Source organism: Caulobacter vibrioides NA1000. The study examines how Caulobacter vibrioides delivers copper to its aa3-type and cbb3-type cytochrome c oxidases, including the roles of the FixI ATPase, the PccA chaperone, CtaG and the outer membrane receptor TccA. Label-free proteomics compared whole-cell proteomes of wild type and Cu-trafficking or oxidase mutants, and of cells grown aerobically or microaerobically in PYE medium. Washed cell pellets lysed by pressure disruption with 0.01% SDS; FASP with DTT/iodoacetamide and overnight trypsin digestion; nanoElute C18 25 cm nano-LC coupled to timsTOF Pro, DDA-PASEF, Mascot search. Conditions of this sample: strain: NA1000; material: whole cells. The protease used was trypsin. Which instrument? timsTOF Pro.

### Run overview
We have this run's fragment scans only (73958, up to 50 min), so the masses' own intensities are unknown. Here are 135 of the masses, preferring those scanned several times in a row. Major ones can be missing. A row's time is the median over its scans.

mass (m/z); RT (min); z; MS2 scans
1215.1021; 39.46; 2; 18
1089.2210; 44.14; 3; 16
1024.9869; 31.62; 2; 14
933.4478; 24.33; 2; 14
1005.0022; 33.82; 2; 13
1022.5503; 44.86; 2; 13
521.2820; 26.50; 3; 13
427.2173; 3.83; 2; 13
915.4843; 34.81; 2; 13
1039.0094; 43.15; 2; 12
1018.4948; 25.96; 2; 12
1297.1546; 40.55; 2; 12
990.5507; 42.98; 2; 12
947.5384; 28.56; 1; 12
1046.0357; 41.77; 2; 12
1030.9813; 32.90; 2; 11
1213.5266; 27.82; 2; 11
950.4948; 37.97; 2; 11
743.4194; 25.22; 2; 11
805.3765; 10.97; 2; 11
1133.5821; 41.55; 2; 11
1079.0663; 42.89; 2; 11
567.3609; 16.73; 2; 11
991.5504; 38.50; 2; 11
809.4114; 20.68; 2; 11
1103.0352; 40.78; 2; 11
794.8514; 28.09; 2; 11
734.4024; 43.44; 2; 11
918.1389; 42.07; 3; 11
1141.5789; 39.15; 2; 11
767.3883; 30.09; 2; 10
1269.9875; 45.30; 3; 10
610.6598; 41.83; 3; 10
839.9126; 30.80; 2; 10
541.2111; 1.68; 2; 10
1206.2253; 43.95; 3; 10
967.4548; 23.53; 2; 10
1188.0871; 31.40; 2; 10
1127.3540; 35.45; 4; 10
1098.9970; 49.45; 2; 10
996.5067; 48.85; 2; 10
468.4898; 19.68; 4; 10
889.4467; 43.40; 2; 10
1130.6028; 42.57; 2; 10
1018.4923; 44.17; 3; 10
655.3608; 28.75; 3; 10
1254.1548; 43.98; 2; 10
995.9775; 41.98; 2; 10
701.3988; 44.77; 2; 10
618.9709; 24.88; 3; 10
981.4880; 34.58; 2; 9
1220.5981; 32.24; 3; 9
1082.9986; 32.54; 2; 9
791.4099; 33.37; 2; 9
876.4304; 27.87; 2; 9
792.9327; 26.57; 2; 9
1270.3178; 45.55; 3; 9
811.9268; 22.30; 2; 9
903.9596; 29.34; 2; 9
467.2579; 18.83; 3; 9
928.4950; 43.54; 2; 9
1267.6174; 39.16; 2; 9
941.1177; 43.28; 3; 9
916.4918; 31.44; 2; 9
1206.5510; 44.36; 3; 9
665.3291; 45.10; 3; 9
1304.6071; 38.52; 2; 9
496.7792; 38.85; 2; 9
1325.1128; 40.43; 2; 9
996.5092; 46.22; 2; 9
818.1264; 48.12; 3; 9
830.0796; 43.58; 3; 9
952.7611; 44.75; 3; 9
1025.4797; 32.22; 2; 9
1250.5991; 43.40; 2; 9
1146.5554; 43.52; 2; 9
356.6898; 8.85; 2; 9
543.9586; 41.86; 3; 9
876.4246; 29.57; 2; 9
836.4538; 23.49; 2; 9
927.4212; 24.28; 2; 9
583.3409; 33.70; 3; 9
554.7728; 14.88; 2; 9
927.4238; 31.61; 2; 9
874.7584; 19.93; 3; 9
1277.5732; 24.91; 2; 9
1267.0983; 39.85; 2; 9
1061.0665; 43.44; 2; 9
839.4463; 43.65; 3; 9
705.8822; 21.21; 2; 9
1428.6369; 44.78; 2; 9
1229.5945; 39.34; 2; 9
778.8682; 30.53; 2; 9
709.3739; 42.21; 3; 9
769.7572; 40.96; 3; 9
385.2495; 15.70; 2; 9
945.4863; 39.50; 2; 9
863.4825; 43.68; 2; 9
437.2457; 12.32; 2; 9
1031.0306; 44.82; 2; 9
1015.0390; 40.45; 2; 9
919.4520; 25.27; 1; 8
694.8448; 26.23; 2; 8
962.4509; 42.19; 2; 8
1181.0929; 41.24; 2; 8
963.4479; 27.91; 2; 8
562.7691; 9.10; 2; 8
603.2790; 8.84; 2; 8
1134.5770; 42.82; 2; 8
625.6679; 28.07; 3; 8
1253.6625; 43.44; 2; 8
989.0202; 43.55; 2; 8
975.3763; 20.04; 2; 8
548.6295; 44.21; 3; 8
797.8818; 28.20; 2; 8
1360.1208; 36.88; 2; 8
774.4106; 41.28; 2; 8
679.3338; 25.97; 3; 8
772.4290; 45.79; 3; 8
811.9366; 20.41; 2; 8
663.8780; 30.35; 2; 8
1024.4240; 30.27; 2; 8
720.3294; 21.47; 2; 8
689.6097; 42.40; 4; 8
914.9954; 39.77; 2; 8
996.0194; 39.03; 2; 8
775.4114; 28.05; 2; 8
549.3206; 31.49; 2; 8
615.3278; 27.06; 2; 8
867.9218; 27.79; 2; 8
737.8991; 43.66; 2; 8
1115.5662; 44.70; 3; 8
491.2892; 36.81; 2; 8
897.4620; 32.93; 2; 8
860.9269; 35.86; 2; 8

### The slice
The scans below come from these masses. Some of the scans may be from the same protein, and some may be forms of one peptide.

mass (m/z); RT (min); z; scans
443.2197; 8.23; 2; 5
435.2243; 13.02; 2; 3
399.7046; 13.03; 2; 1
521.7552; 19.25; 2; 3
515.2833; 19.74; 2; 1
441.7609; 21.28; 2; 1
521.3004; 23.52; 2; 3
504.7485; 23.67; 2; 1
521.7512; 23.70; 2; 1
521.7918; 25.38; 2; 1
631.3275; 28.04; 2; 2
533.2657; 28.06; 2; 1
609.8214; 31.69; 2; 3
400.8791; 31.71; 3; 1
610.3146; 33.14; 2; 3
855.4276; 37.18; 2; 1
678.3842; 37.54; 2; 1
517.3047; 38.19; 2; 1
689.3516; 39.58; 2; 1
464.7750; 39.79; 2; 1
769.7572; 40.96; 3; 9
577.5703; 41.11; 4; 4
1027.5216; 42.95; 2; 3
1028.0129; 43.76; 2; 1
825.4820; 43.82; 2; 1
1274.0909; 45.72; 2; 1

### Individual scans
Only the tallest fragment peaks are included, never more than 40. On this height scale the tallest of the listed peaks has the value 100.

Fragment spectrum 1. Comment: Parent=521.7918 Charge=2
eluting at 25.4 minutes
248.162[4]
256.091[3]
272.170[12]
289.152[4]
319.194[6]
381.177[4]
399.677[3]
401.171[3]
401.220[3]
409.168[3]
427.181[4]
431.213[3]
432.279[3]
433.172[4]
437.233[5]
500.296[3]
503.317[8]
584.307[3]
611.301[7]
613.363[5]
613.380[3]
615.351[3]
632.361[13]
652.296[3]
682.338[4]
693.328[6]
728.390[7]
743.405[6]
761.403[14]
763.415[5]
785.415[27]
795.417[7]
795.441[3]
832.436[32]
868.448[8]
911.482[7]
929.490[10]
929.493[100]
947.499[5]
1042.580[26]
Interpreted peaks: 248.162 [y2]; 319.194 [y3]; 432.279 [y4]; 503.317 [y5]; 632.361 [y6]; 761.403 [y7]; 832.436 [y8]; 929.493 [y9]; 611.301 [b6]; 795.417 [b8]; 743.405 [y7-18]; 911.482 [y9-18]; 1042.580 [prec]; 427.181 [int PAQ(deam)E]
Peptide: LPAQ(deam)EALATK (0.99)
From: Acetylornithine aminotransferase 1 (argD1, Q9AAL3)

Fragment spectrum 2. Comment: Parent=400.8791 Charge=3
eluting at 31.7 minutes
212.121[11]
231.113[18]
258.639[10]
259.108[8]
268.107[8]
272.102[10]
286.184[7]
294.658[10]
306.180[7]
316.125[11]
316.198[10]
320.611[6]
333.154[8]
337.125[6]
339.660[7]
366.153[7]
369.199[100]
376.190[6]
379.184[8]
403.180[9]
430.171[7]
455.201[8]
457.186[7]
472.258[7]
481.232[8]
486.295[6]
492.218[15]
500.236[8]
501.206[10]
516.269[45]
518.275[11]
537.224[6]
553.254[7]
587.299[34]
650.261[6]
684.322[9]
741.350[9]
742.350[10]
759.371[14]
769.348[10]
Interpreted peaks: 369.199 [y3]; 516.269 [y4]; 258.639 [y4^2+]; 587.299 [y5]; 684.322 [y6-17]; 741.350 [y7-17]; 231.113 [int T(-h2o)F]; 333.154 [int NAF]
Peptide: VLT(-h2o)FGNAFHGR (0.35)
From: Acetylornithine aminotransferase 1 (argD1, Q9AAL3), if the peptide is right

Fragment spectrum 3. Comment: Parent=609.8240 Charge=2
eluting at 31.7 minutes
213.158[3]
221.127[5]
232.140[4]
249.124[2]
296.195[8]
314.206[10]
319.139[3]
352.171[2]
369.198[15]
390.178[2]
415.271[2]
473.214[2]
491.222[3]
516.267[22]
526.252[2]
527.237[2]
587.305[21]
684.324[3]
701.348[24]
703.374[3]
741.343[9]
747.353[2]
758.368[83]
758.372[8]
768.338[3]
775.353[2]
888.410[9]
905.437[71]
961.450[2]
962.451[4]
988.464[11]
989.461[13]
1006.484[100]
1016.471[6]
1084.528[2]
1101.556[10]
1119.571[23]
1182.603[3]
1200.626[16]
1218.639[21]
Interpreted peaks: 232.140 [y2]; 369.198 [y3]; 516.267 [y4]; 587.305 [y5]; 701.348 [y6]; 758.368 [y7]; 905.437 [y8]; 1006.484 [y9]; 1119.571 [y10]; 213.158 [b2]; 314.206 [b3]; 703.374 [b7]; 352.171 [y3-17]; 684.324 [y6-17]; 741.343 [y7-17]; 888.410 [y8-17]; 988.464 [y9-18]; 989.461 [y9-17]; 1101.556 [y10-18]; 296.195 [b3-18]; 1218.639 [prec]; 221.127 [int TF-28]; 249.124 [int TF]; 319.139 [int FGN]; 390.178 [int FGNA]
Peptide: VLTFGNAFHGR (0.99)
From: Acetylornithine aminotransferase 1 (argD1, Q9AAL3)

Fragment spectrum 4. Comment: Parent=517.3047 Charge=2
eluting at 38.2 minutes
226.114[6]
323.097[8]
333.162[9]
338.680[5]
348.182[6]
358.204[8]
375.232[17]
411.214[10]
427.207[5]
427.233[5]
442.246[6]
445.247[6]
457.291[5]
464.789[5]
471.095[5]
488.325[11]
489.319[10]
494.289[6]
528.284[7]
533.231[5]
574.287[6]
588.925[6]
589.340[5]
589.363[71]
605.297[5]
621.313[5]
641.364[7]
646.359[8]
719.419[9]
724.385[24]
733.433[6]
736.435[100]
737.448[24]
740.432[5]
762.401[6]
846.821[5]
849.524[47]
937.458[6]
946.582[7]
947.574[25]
Interpreted peaks: 375.232 [y3]; 488.325 [y4]; 589.363 [y5]; 736.435 [y6]; 849.524 [y7]; 946.582 [y8]; 445.247 [b4]; 358.204 [y3-17]; 719.419 [y6-17]; 464.789 [y8-18^2+]; 427.233 [b4-18]; 528.284 [b5-18]; 641.364 [b6-18]; 740.432 [b7-18]
Peptide: SPLFTIVTR (0.99)
From: Biotin carboxylase (CCNA_03320, A0A0H3CBA7)

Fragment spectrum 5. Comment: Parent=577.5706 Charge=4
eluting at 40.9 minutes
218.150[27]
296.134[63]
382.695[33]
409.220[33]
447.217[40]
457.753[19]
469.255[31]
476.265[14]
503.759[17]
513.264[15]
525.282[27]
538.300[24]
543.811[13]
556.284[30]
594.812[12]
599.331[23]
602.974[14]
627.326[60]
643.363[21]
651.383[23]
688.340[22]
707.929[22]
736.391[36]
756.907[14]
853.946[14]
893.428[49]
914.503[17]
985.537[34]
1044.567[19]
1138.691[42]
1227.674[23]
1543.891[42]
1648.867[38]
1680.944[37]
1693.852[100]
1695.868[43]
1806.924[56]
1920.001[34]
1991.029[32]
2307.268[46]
Interpreted peaks: 218.150 [y2]; 1138.691 [y11]; 651.383 [y12^2+]; 707.929 [y13^2+]; 1543.891 [y14]; 1680.944 [y15]; 296.134 [b3]; 409.220 [b4]; 556.284 [b5]; 627.326 [b6]; 382.695 [b7^2+]; 893.428 [b8]; 447.217 [b8^2+]; 503.759 [b9^2+]; 1693.852 [b15]; 1806.924 [b16]; 602.974 [b16^3+]; 1920.001 [b17]; 1991.029 [b18]; 599.331 [a6]; 2307.268 [prec]; 469.255 [int HLFA]; 476.265 [int YGVR]
Peptide: TGHLFAHELYGVRPDIIAVAK (0.99)
From: Acetylornithine aminotransferase 1 (argD1, Q9AAL3)

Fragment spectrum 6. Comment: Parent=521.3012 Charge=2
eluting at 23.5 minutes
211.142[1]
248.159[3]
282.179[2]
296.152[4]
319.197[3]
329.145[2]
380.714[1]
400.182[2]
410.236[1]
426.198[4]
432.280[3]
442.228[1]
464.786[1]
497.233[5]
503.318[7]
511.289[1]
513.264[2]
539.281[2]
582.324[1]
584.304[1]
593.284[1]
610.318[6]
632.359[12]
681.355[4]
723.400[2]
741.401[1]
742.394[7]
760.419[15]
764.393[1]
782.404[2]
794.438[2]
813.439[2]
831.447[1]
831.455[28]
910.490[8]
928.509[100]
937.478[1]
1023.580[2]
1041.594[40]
Against scan 1, the neutral mass is about 0.98 Da lighter. The peaks in common include that scan's y2, y3, y4, y5 and y6. Shifted by that mass: scan 1's b6 to 610.318, b8 to 794.438, y7 to 760.419, y8 to 831.455, y9 to 928.509.
Interpreted peaks: 248.159 [y2]; 319.197 [y3]; 432.280 [y4]; 503.318 [y5]; 632.359 [y6]; 760.419 [y7]; 380.714 [y7^2+]; 831.455 [y8]; 928.509 [y9]; 211.142 [b2]; 282.179 [b3]; 410.236 [b4]; 539.281 [b5]; 610.318 [b6]; 723.400 [b7]; 794.438 [b8]; 813.439 [y8-18]; 910.490 [y9-18]; 593.284 [b6-17]; 511.289 [a5]; 582.324 [a6]; 1041.594 [prec]; 329.145 [int AQE]; 400.182 [int AQEA]; 426.198 [int PAQE]; 442.228 [int QEAL]; 497.233 [int PAQEA]
Peptide: LPAQEALATK (0.99)
From: Acetylornithine aminotransferase 1 (argD1, Q9AAL3)

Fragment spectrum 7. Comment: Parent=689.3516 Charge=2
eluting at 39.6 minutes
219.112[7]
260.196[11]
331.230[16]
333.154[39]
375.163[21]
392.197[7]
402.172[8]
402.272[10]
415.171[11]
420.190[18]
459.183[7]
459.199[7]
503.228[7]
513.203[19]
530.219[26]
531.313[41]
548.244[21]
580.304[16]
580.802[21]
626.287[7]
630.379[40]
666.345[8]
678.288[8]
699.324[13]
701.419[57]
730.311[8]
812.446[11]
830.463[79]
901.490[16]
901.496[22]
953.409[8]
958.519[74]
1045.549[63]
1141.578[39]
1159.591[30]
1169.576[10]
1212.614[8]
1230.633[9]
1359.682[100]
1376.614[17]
Interpreted peaks: 260.196 [y2]; 331.230 [y3]; 402.272 [y4]; 531.313 [y5]; 630.379 [y6]; 701.419 [y7]; 830.463 [y8]; 901.496 [y9]; 958.519 [y10]; 1045.549 [y11]; 1159.591 [y12]; 580.304 [y12^2+]; 1230.633 [y13]; 219.112 [b2]; 333.154 [b3]; 420.190 [b4]; 548.244 [b6]; 812.446 [y8-18]; 1141.578 [y12-18]; 1212.614 [y13-18]; 402.172 [b4-18]; 459.199 [b5-18]; 730.311 [b8-18]; 580.802 [y12^2+ iso1]
Peptide: FANSGAEAVEAAIK (0.99)
From: Acetylornithine aminotransferase 1 (argD1, Q9AAL3)

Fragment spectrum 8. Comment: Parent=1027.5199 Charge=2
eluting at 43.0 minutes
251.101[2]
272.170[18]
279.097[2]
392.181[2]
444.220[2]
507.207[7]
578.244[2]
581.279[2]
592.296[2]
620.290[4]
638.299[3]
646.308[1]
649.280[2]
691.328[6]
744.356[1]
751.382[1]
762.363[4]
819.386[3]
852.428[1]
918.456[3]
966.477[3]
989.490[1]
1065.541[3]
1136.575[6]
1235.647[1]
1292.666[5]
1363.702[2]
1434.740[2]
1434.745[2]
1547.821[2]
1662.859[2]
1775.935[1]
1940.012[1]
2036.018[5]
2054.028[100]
Interpreted peaks: 272.170 [y2]; 444.220 [y4]; 581.279 [y5]; 638.299 [y6]; 751.382 [y7]; 852.428 [y8]; 966.477 [y9]; 1065.541 [y10]; 1136.575 [y11]; 1235.647 [y12]; 1292.666 [y13]; 1363.702 [y14]; 1434.745 [y15]; 1547.821 [y16]; 1662.859 [y17]; 1775.935 [y18]; 279.097 [b2]; 392.181 [b3]; 507.207 [b4]; 620.290 [b5]; 691.328 [b6]; 762.363 [b7]; 819.386 [b8]; 918.456 [b9]; 989.490 [b10]; 744.356 [b7-18]; 251.101 [a2]; 592.296 [a5]; 2054.028 [prec]
Peptide: DYLDLAAGVAVNTLGHGDPR (0.99)
From: Acetylornithine aminotransferase 1 (argD1, Q9AAL3)

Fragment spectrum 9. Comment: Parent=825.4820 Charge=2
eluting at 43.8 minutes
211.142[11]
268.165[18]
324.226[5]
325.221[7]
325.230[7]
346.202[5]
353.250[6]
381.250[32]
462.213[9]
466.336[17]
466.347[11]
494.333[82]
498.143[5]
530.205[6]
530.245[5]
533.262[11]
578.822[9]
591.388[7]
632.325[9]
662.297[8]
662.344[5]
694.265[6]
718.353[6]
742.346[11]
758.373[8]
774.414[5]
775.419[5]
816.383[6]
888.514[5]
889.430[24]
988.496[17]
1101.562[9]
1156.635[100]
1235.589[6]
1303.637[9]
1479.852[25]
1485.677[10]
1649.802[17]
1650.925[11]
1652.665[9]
Interpreted peaks: 1156.635 [y12]; 578.822 [y12^2+]; 1479.852 [y15]; 268.165 [b3]; 381.250 [b4]; 494.333 [b5]; 591.388 [b6]; 466.336 [a5]; 211.142 [int LP]
Peptide: GLPLIPGTGAITLEAAR (0.90)
From: Biotin carboxylase (CCNA_03320, A0A0H3CBA7)

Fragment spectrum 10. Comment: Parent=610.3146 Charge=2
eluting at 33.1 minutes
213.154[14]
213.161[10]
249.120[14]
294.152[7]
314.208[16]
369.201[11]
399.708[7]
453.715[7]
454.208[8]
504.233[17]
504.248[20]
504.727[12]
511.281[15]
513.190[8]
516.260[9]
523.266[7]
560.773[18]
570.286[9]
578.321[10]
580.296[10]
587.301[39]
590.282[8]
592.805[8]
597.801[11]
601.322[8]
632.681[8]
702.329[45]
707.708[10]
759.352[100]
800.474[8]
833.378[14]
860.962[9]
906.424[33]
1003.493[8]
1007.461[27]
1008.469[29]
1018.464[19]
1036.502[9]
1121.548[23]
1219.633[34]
Against scan 3, this peptide measures about 0.98 Da heavier. Shared peaks include scan 3's b2, b3, y3, y4 and y5. Shifted by that mass: scan 3's y6 to 702.329, y7 to 759.352, y8 to 906.424, y9 to 1007.461.
Interpreted peaks: 369.201 [y3]; 516.260 [y4]; 587.301 [y5]; 294.152 [y5^2+]; 702.329 [y6]; 759.352 [y7]; 906.424 [y8]; 453.715 [y8^2+]; 1007.461 [y9]; 504.233 [y9^2+]; 560.773 [y10^2+]; 213.161 [b2]; 314.208 [b3]; 523.266 [b10^2+]; 570.286 [y5-17]; 1008.469 [y9 iso1]
Peptide: VLTFGN(deam)AFHGR (0.99)
From: Acetylornithine aminotransferase 1 (argD1, Q9AAL3)

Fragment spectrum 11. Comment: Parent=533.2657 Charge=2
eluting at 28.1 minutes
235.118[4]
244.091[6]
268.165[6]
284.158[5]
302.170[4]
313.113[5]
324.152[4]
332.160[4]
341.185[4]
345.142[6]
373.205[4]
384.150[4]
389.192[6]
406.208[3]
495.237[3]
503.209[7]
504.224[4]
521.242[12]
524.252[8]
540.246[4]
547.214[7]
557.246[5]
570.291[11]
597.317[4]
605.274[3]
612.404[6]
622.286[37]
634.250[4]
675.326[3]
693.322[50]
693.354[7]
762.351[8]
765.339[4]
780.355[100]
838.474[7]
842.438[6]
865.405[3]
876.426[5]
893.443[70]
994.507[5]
Interpreted peaks: 406.208 [y3]; 521.242 [y4]; 622.286 [y5]; 693.322 [y6]; 780.355 [y7]; 893.443 [y8]; 994.507 [y9]; 373.205 [b4]; 389.192 [y3-17]; 675.326 [y6-18]; 762.351 [y7-18]; 876.426 [y8-17]; 268.165 [b3-18]; 524.252 [prec-18^2+]; 244.091 [int DQ]; 284.158 [int TIS-18]; 302.170 [int TIS]; 345.142 [int TDQ]
Peptide: ATISATDQMK (0.99)
From: Acetylornithine aminotransferase 1 (argD1, Q9AAL3)

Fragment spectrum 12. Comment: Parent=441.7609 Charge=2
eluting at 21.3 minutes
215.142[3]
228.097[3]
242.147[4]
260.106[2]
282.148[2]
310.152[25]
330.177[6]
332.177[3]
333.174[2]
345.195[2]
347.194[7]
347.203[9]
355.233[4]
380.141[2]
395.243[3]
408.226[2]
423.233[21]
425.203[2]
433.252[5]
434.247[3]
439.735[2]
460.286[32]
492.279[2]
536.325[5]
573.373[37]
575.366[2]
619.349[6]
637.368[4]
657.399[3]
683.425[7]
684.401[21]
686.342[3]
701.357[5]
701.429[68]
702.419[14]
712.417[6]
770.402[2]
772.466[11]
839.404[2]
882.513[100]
Interpreted peaks: 712.417 [y8]; 242.147 [b3]; 355.233 [b4]; 637.368 [b8]; 619.349 [b8-18]; 433.252 [prec-17^2+]; 882.513 [prec]
Peptide: AVALPGAGAR (0.90)
From: Biotin carboxylase (CCNA_03320, A0A0H3CBA7)

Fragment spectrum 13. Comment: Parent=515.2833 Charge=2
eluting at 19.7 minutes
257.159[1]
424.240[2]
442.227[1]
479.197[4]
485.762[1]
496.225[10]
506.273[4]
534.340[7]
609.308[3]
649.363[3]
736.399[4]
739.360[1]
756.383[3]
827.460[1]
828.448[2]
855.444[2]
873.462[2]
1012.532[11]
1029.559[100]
Interpreted peaks: 534.340 [y4]; 649.363 [y5]; 736.399 [y6]; 873.462 [y7]; 496.225 [b4]; 609.308 [b5]; 756.383 [b6]; 855.444 [b7]; 257.159 [y2-17]; 479.197 [b4-17]; 739.360 [b6-17]; 506.273 [prec-18^2+]; 1029.559 [prec]
Peptide: RHSDLFVR (0.99)
From: Acetylornithine aminotransferase 1 (argD1, Q9AAL3)

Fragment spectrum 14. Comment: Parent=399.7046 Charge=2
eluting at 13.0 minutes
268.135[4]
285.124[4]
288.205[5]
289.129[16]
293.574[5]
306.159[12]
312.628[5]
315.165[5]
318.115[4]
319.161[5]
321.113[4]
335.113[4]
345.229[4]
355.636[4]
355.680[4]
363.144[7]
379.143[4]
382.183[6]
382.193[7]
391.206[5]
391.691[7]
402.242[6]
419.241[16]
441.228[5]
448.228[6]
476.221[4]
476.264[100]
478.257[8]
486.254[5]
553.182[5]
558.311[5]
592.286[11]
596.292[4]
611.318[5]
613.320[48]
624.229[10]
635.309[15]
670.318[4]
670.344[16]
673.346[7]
Interpreted peaks: 306.159 [y2]; 419.241 [y3]; 476.264 [y4]; 613.320 [y5]; 670.344 [y6]; 289.129 [y2-17]; 596.292 [y5-17]; 363.144 [b4-17]; 476.221 [b5-17]
Peptide: QGHGLMR (0.99)
From: Acetylornithine aminotransferase 1 (argD1, Q9AAL3)

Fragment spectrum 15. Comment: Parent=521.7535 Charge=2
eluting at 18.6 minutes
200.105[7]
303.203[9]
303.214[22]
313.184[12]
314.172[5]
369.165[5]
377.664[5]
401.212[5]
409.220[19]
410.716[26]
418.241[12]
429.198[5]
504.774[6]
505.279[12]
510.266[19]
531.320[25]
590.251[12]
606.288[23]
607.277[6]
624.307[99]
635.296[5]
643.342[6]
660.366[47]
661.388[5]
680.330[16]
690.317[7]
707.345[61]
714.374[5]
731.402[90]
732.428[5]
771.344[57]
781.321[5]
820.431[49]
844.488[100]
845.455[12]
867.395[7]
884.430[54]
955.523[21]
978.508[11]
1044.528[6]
Interpreted peaks: 409.220 [y3]; 510.266 [y4]; 624.307 [y5]; 771.344 [y6]; 884.430 [y7]; 607.277 [y5-17]; 707.345 [y6-64]; 377.664 [y6-17^2+]; 820.431 [y7-64]; 867.395 [y7-17]
Peptide: SALM(ox)NTYAR (0.99)
From: Acetylornithine aminotransferase 1 (argD1, Q9AAL3)
Looks chimeric with: AQLAEIDKR (2+), giving 200.105 [b2]; 303.214 [y2]; 313.184 [b3]; 418.241 [y3]; 531.320 [y4]; 660.366 [y5]; 731.402 [y6]; 844.488 [y7]

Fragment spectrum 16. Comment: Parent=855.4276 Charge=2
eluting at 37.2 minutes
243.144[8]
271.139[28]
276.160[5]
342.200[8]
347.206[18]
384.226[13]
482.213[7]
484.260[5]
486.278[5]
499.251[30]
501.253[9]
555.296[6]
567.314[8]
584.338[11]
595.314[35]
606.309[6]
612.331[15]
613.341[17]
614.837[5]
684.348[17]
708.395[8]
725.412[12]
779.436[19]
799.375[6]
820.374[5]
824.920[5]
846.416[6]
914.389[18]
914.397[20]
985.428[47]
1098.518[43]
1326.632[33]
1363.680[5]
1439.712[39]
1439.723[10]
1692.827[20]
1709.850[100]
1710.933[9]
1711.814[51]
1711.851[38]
Interpreted peaks: 347.206 [y3]; 484.260 [y4]; 555.296 [y5]; 684.348 [y6]; 799.375 [y7]; 914.397 [y8]; 985.428 [y9]; 1098.518 [y10]; 606.309 [y11^2+]; 1326.632 [y12]; 1439.712 [y13]; 271.139 [b3]; 384.226 [b4]; 499.251 [b5]; 612.331 [b6]; 725.412 [b7]; 595.314 [b6-17]; 708.395 [b7-17]; 779.436 [b8-17]; 243.144 [a3]; 584.338 [a6]; 846.416 [prec-18^2+]; 1709.850 [prec]; 342.200 [int IDI]
Peptide: NGVIDILADDEAHATR (0.99)
From: Biotin carboxylase (CCNA_03320, A0A0H3CBA7)

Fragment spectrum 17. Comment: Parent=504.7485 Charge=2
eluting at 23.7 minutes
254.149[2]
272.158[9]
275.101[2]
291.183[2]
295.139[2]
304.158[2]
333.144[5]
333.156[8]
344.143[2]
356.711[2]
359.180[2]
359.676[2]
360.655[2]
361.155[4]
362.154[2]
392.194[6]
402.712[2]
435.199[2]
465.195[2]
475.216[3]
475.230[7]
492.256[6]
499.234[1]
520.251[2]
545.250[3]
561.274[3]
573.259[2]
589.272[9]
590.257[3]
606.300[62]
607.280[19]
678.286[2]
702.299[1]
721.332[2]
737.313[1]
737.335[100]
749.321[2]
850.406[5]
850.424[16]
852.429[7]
Interpreted peaks: 492.256 [y4]; 606.300 [y5]; 737.335 [y6]; 850.424 [y7]; 272.158 [b3]; 392.194 [y3-17]; 475.230 [y4-17]; 589.272 [y5-17]; 295.139 [y5-17^2+]; 254.149 [b3-18]; 499.234 [b5-18]
Peptide: SALMNT(-h2o)YAR (0.85)
From: Acetylornithine aminotransferase 1 (argD1, Q9AAL3)

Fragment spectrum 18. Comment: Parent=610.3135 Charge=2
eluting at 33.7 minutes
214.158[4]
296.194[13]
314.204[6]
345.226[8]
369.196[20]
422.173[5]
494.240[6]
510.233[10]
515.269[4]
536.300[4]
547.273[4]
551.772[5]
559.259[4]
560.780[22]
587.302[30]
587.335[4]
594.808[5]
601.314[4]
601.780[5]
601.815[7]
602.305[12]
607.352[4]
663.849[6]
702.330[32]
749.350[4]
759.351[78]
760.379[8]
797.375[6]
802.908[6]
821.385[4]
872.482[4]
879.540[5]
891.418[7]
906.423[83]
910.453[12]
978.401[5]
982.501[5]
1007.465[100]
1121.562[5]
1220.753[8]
Same precursor as scan 10. Shared peaks include scan 10's b3, y3, y5, y6, y7, y8, y9 and y10^2+.
Interpreted peaks: 369.196 [y3]; 587.302 [y5]; 702.330 [y6]; 759.351 [y7]; 906.423 [y8]; 1007.465 [y9]; 560.780 [y10^2+]; 314.204 [b3]; 551.772 [y10-18^2+]; 296.194 [b3-18]; 601.314 [prec-18^2+]
Peptide: VLTFGN(deam)AFHGR (0.99)
From: Acetylornithine aminotransferase 1 (argD1, Q9AAL3)

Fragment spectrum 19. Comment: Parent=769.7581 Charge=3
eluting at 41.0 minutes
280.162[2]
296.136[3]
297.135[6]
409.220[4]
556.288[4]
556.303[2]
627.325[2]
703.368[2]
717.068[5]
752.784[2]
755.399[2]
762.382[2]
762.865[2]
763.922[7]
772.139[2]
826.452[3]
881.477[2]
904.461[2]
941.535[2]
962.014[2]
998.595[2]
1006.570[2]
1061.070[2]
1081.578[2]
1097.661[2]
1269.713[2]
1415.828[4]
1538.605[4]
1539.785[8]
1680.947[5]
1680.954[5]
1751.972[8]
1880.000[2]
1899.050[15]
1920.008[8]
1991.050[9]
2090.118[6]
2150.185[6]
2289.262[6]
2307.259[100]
Same neutral mass as scan 5, at another charge and at about the same time. The peaks in common include that scan's b3, b4, b5, b6, b17, b18 and y15.
Interpreted peaks: 1680.947 [y15]; 1751.972 [y16]; 1899.050 [y17]; 1006.570 [y18^2+]; 717.068 [y19^3+]; 296.136 [b3]; 409.220 [b4]; 556.288 [b5]; 627.325 [b6]; 1920.008 [b17]; 1991.050 [b18]; 2090.118 [b19]; 2307.259 [prec]
Peptide: TGHLFAHELYGVRPDIIAVAK (0.90)
From: Acetylornithine aminotransferase 1 (argD1, Q9AAL3)

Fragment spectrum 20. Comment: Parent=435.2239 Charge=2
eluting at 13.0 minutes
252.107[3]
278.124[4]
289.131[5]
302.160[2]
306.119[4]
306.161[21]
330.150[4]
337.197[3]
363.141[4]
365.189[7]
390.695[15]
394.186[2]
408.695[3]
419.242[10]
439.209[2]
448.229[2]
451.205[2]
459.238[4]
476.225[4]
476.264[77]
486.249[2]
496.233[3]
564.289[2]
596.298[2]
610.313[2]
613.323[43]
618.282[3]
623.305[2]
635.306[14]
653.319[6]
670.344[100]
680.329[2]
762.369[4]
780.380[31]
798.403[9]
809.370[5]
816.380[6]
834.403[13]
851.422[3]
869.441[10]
Relative to scan 14, the neutral mass is about 71.04 Da heavier. Shared peaks include that scan's y2, y3, y4, y5 and y6.
Interpreted peaks: 306.161 [y2]; 419.242 [y3]; 476.264 [y4]; 613.323 [y5]; 670.344 [y6]; 798.403 [y7]; 394.186 [b4]; 451.205 [b5]; 564.289 [b6]; 289.131 [y2-17]; 459.238 [y4-17]; 596.298 [y5-17]; 653.319 [y6-17]; 869.441 [prec]; 252.107 [int GHG]; 439.209 [int HGLM]
Peptide: AQGHGLMR (0.99)
From: Acetylornithine aminotransferase 1 (argD1, Q9AAL3)

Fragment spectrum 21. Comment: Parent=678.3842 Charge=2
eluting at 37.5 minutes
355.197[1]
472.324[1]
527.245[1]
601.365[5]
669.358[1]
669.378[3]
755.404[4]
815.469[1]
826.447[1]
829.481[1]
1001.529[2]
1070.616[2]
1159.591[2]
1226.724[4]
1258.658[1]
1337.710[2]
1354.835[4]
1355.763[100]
Interpreted peaks: 601.365 [y5]; 815.469 [y7]; 1070.616 [y10]; 1226.724 [y11]; 755.404 [b7]; 826.447 [b8]; 669.378 [prec-18^2+]; 1355.763 [prec]
Peptide: ERAALVDALLER (0.90)
From: Acetylornithine aminotransferase 1 (argD1, Q9AAL3)

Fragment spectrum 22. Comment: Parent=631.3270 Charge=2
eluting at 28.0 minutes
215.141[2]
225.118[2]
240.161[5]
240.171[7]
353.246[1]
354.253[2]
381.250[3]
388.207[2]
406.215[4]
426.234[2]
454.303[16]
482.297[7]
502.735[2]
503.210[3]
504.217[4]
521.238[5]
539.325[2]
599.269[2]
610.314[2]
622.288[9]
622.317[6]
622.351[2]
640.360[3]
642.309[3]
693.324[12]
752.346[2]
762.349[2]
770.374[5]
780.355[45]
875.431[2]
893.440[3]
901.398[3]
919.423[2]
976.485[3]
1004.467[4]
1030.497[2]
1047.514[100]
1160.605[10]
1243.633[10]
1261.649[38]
Against scan 11, this peptide measures about 196.12 Da heavier. Shared peaks include scan 11's y3, y4, y5, y6, y7 and y8.
Interpreted peaks: 406.215 [y3]; 521.238 [y4]; 622.288 [y5]; 693.324 [y6]; 780.355 [y7]; 893.440 [y8]; 976.485 [y9]; 1047.514 [y10]; 1160.605 [y11]; 215.141 [b2]; 482.297 [b5]; 640.360 [b7]; 504.217 [y4-17]; 762.349 [y7-18]; 875.431 [y8-18]; 1030.497 [y10-17]; 622.351 [b7-18]; 454.303 [a5]; 622.317 [prec-18^2+]; 1261.649 [prec]; 381.250 [int LAT(-h2o)I]
Peptide: TLAT(-h2o)ISATDQMK (0.90)
From: Acetylornithine aminotransferase 1 (argD1, Q9AAL3)

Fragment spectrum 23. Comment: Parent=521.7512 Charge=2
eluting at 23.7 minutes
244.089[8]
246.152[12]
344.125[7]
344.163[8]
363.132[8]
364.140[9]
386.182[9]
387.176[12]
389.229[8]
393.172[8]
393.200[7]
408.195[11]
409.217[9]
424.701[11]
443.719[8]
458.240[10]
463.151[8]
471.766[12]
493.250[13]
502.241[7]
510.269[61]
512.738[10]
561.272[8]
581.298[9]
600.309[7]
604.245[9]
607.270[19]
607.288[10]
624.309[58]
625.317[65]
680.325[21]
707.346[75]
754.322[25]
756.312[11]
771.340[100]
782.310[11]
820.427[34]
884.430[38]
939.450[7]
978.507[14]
Same precursor as scan 15, but 5 min later. Shared peaks include scan 15's y3, y4, y5, y6 and y7.
Interpreted peaks: 246.152 [y2]; 409.217 [y3]; 510.269 [y4]; 624.309 [y5]; 771.340 [y6]; 386.182 [y6^2+]; 884.430 [y7]; 493.250 [y4-17]; 607.288 [y5-17]; 707.346 [y6-64]; 754.322 [y6-17]; 820.427 [y7-64]; 512.738 [prec-18^2+]; 363.132 [int M(ox)NT]
Peptide: SALM(ox)NTYAR (0.99)
From: Acetylornithine aminotransferase 1 (argD1, Q9AAL3)

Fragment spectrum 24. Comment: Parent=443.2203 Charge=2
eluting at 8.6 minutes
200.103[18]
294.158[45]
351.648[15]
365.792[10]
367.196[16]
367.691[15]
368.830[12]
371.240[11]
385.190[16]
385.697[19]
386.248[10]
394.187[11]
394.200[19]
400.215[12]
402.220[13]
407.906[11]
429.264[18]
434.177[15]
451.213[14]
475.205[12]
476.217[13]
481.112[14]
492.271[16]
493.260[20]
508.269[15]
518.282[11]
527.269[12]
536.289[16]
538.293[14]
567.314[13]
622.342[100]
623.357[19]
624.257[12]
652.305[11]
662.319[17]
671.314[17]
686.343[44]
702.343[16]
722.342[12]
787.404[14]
Against scan 20, this peptide measures about 15.99 Da heavier. The peaks in common include that scan's b4 and b5. Moved by the same mass: that scan's y6 to 686.343.
Interpreted peaks: 686.343 [y6]; 200.103 [b2]; 394.187 [b4]; 451.213 [b5]; 371.240 [y3-64]; 622.342 [y6-64]; 434.177 [b5-17]
Peptide: AQGHGLM(ox)R (0.90)
From: Acetylornithine aminotransferase 1 (argD1, Q9AAL3)

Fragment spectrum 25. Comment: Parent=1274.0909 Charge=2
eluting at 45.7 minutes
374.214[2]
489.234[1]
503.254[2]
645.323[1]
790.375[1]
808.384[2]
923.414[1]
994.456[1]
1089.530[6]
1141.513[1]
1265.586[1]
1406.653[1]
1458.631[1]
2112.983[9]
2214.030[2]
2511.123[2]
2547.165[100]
Interpreted peaks: 374.214 [y4]; 503.254 [y5]; 1089.530 [y10]; 1406.653 [y13]; 2112.983 [y19]; 2214.030 [y20]; 645.323 [b6]; 808.384 [b7]; 923.414 [b8]; 994.456 [b9]; 1141.513 [b10]; 1458.631 [b13]; 790.375 [b7-18]; 2547.165 [prec]; 489.234 [int PLYD]
Peptide: EGFTPLYDAFDTTPFNDIEGAAR (0.90)
From: Acetylornithine aminotransferase 1 (argD1, Q9AAL3)

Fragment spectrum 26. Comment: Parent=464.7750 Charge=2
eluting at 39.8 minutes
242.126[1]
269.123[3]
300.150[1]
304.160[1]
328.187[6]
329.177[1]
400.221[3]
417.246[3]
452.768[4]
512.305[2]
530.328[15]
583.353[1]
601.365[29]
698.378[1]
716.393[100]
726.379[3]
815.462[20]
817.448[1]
Compared with scan 21, the neutral mass is about 427.22 Da lighter. The peaks in common include scan 21's y5 and y7. Moved by the same mass: scan 21's b7 to 328.187 (b3 here).
Interpreted peaks: 304.160 [y2]; 417.246 [y3]; 530.328 [y4]; 601.365 [y5]; 716.393 [y6]; 815.462 [y7]; 328.187 [b3]; 512.305 [b5]; 400.221 [y3-17]; 583.353 [y5-18]; 698.378 [y6-18]
Peptide: LVDALLER (0.99)
From: Acetylornithine aminotransferase 1 (argD1, Q9AAL3)

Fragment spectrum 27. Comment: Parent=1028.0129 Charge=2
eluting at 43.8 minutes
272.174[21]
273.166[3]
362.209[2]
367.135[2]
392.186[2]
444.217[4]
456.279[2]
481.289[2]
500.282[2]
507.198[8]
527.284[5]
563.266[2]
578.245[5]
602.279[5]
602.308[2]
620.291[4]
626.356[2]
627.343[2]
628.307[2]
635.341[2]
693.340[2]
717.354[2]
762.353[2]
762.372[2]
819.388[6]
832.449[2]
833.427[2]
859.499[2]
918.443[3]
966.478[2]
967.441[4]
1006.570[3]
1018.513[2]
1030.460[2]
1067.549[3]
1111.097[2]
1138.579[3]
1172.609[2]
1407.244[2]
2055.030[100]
Interpreted peaks: 272.174 [y2]; 444.217 [y4]; 966.478 [y9]; 392.186 [b3]; 620.291 [b5]; 762.372 [b7]; 819.388 [b8]; 918.443 [b9]; 563.266 [y5-18]; 602.279 [b5-18]; 1018.513 [prec-18^2+]; 367.135 [int GHGD]
Peptide: DYLDLAAGVAVNTLGHGDPR picked at isotope +1 (0.75)
From: Acetylornithine aminotransferase 1 (argD1, Q9AAL3), if the peptide is right

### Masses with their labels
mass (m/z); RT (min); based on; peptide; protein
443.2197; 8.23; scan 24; AQGHGLM(ox)R; argD1
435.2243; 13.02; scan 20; AQGHGLMR; argD1
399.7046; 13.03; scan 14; QGHGLMR; argD1
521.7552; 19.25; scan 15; SALM(ox)NTYAR; argD1
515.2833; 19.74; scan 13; RHSDLFVR; argD1
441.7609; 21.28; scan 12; AVALPGAGAR; Biotin carboxylase (A0A0H3CBA7)
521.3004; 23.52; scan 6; LPAQEALATK; argD1
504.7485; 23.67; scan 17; SALMNT(-h2o)YAR; argD1
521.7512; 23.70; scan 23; SALM(ox)NTYAR; argD1
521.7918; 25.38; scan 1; LPAQ(deam)EALATK; argD1
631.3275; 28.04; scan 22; TLAT(-h2o)ISATDQMK; argD1
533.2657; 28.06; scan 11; ATISATDQMK; argD1
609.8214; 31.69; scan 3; VLTFGNAFHGR; argD1
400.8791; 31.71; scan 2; VLT(-h2o)FGNAFHGR (only a guess); argD1, if the peptide is right
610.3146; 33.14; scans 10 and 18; VLTFGN(deam)AFHGR; argD1
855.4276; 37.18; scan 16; NGVIDILADDEAHATR; Biotin carboxylase (A0A0H3CBA7)
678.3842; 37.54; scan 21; ERAALVDALLER; argD1
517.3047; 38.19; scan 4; SPLFTIVTR; Biotin carboxylase (A0A0H3CBA7)
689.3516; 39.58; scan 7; FANSGAEAVEAAIK; argD1
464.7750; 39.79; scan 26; LVDALLER; argD1
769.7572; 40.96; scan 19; TGHLFAHELYGVRPDIIAVAK; argD1
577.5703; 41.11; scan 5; TGHLFAHELYGVRPDIIAVAK; argD1
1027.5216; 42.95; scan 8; DYLDLAAGVAVNTLGHGDPR; argD1
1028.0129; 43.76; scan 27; DYLDLAAGVAVNTLGHGDPR picked at isotope +1 (uncertain); argD1, if the peptide is right
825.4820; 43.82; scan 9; GLPLIPGTGAITLEAAR; Biotin carboxylase (A0A0H3CBA7)
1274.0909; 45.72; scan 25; EGFTPLYDAFDTTPFNDIEGAAR; argD1

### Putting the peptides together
- Scans 1, 3, 5, 6, 7, 8, 10, 11, 13, 14, 15, 17, 18, 19, 20, 21, 22, 23, 24, 25 and 26: 14 peptides of Acetylornithine aminotransferase 1 (argD1, Q9AAL3). These scans cover residues 2-10, 30-49, 70-79, 91-104, 121-143, 146-168, 222-242, 300-311 and 315-330 of its 392 residues. Scans 2 and 27 may belong here too.
- Scans 4, 9, 12 and 16: 4 peptides of Biotin carboxylase (CCNA_03320, A0A0H3CBA7). These scans cover residues 49-58, 127-143, 794-809 and 955-963 of its 1078 residues.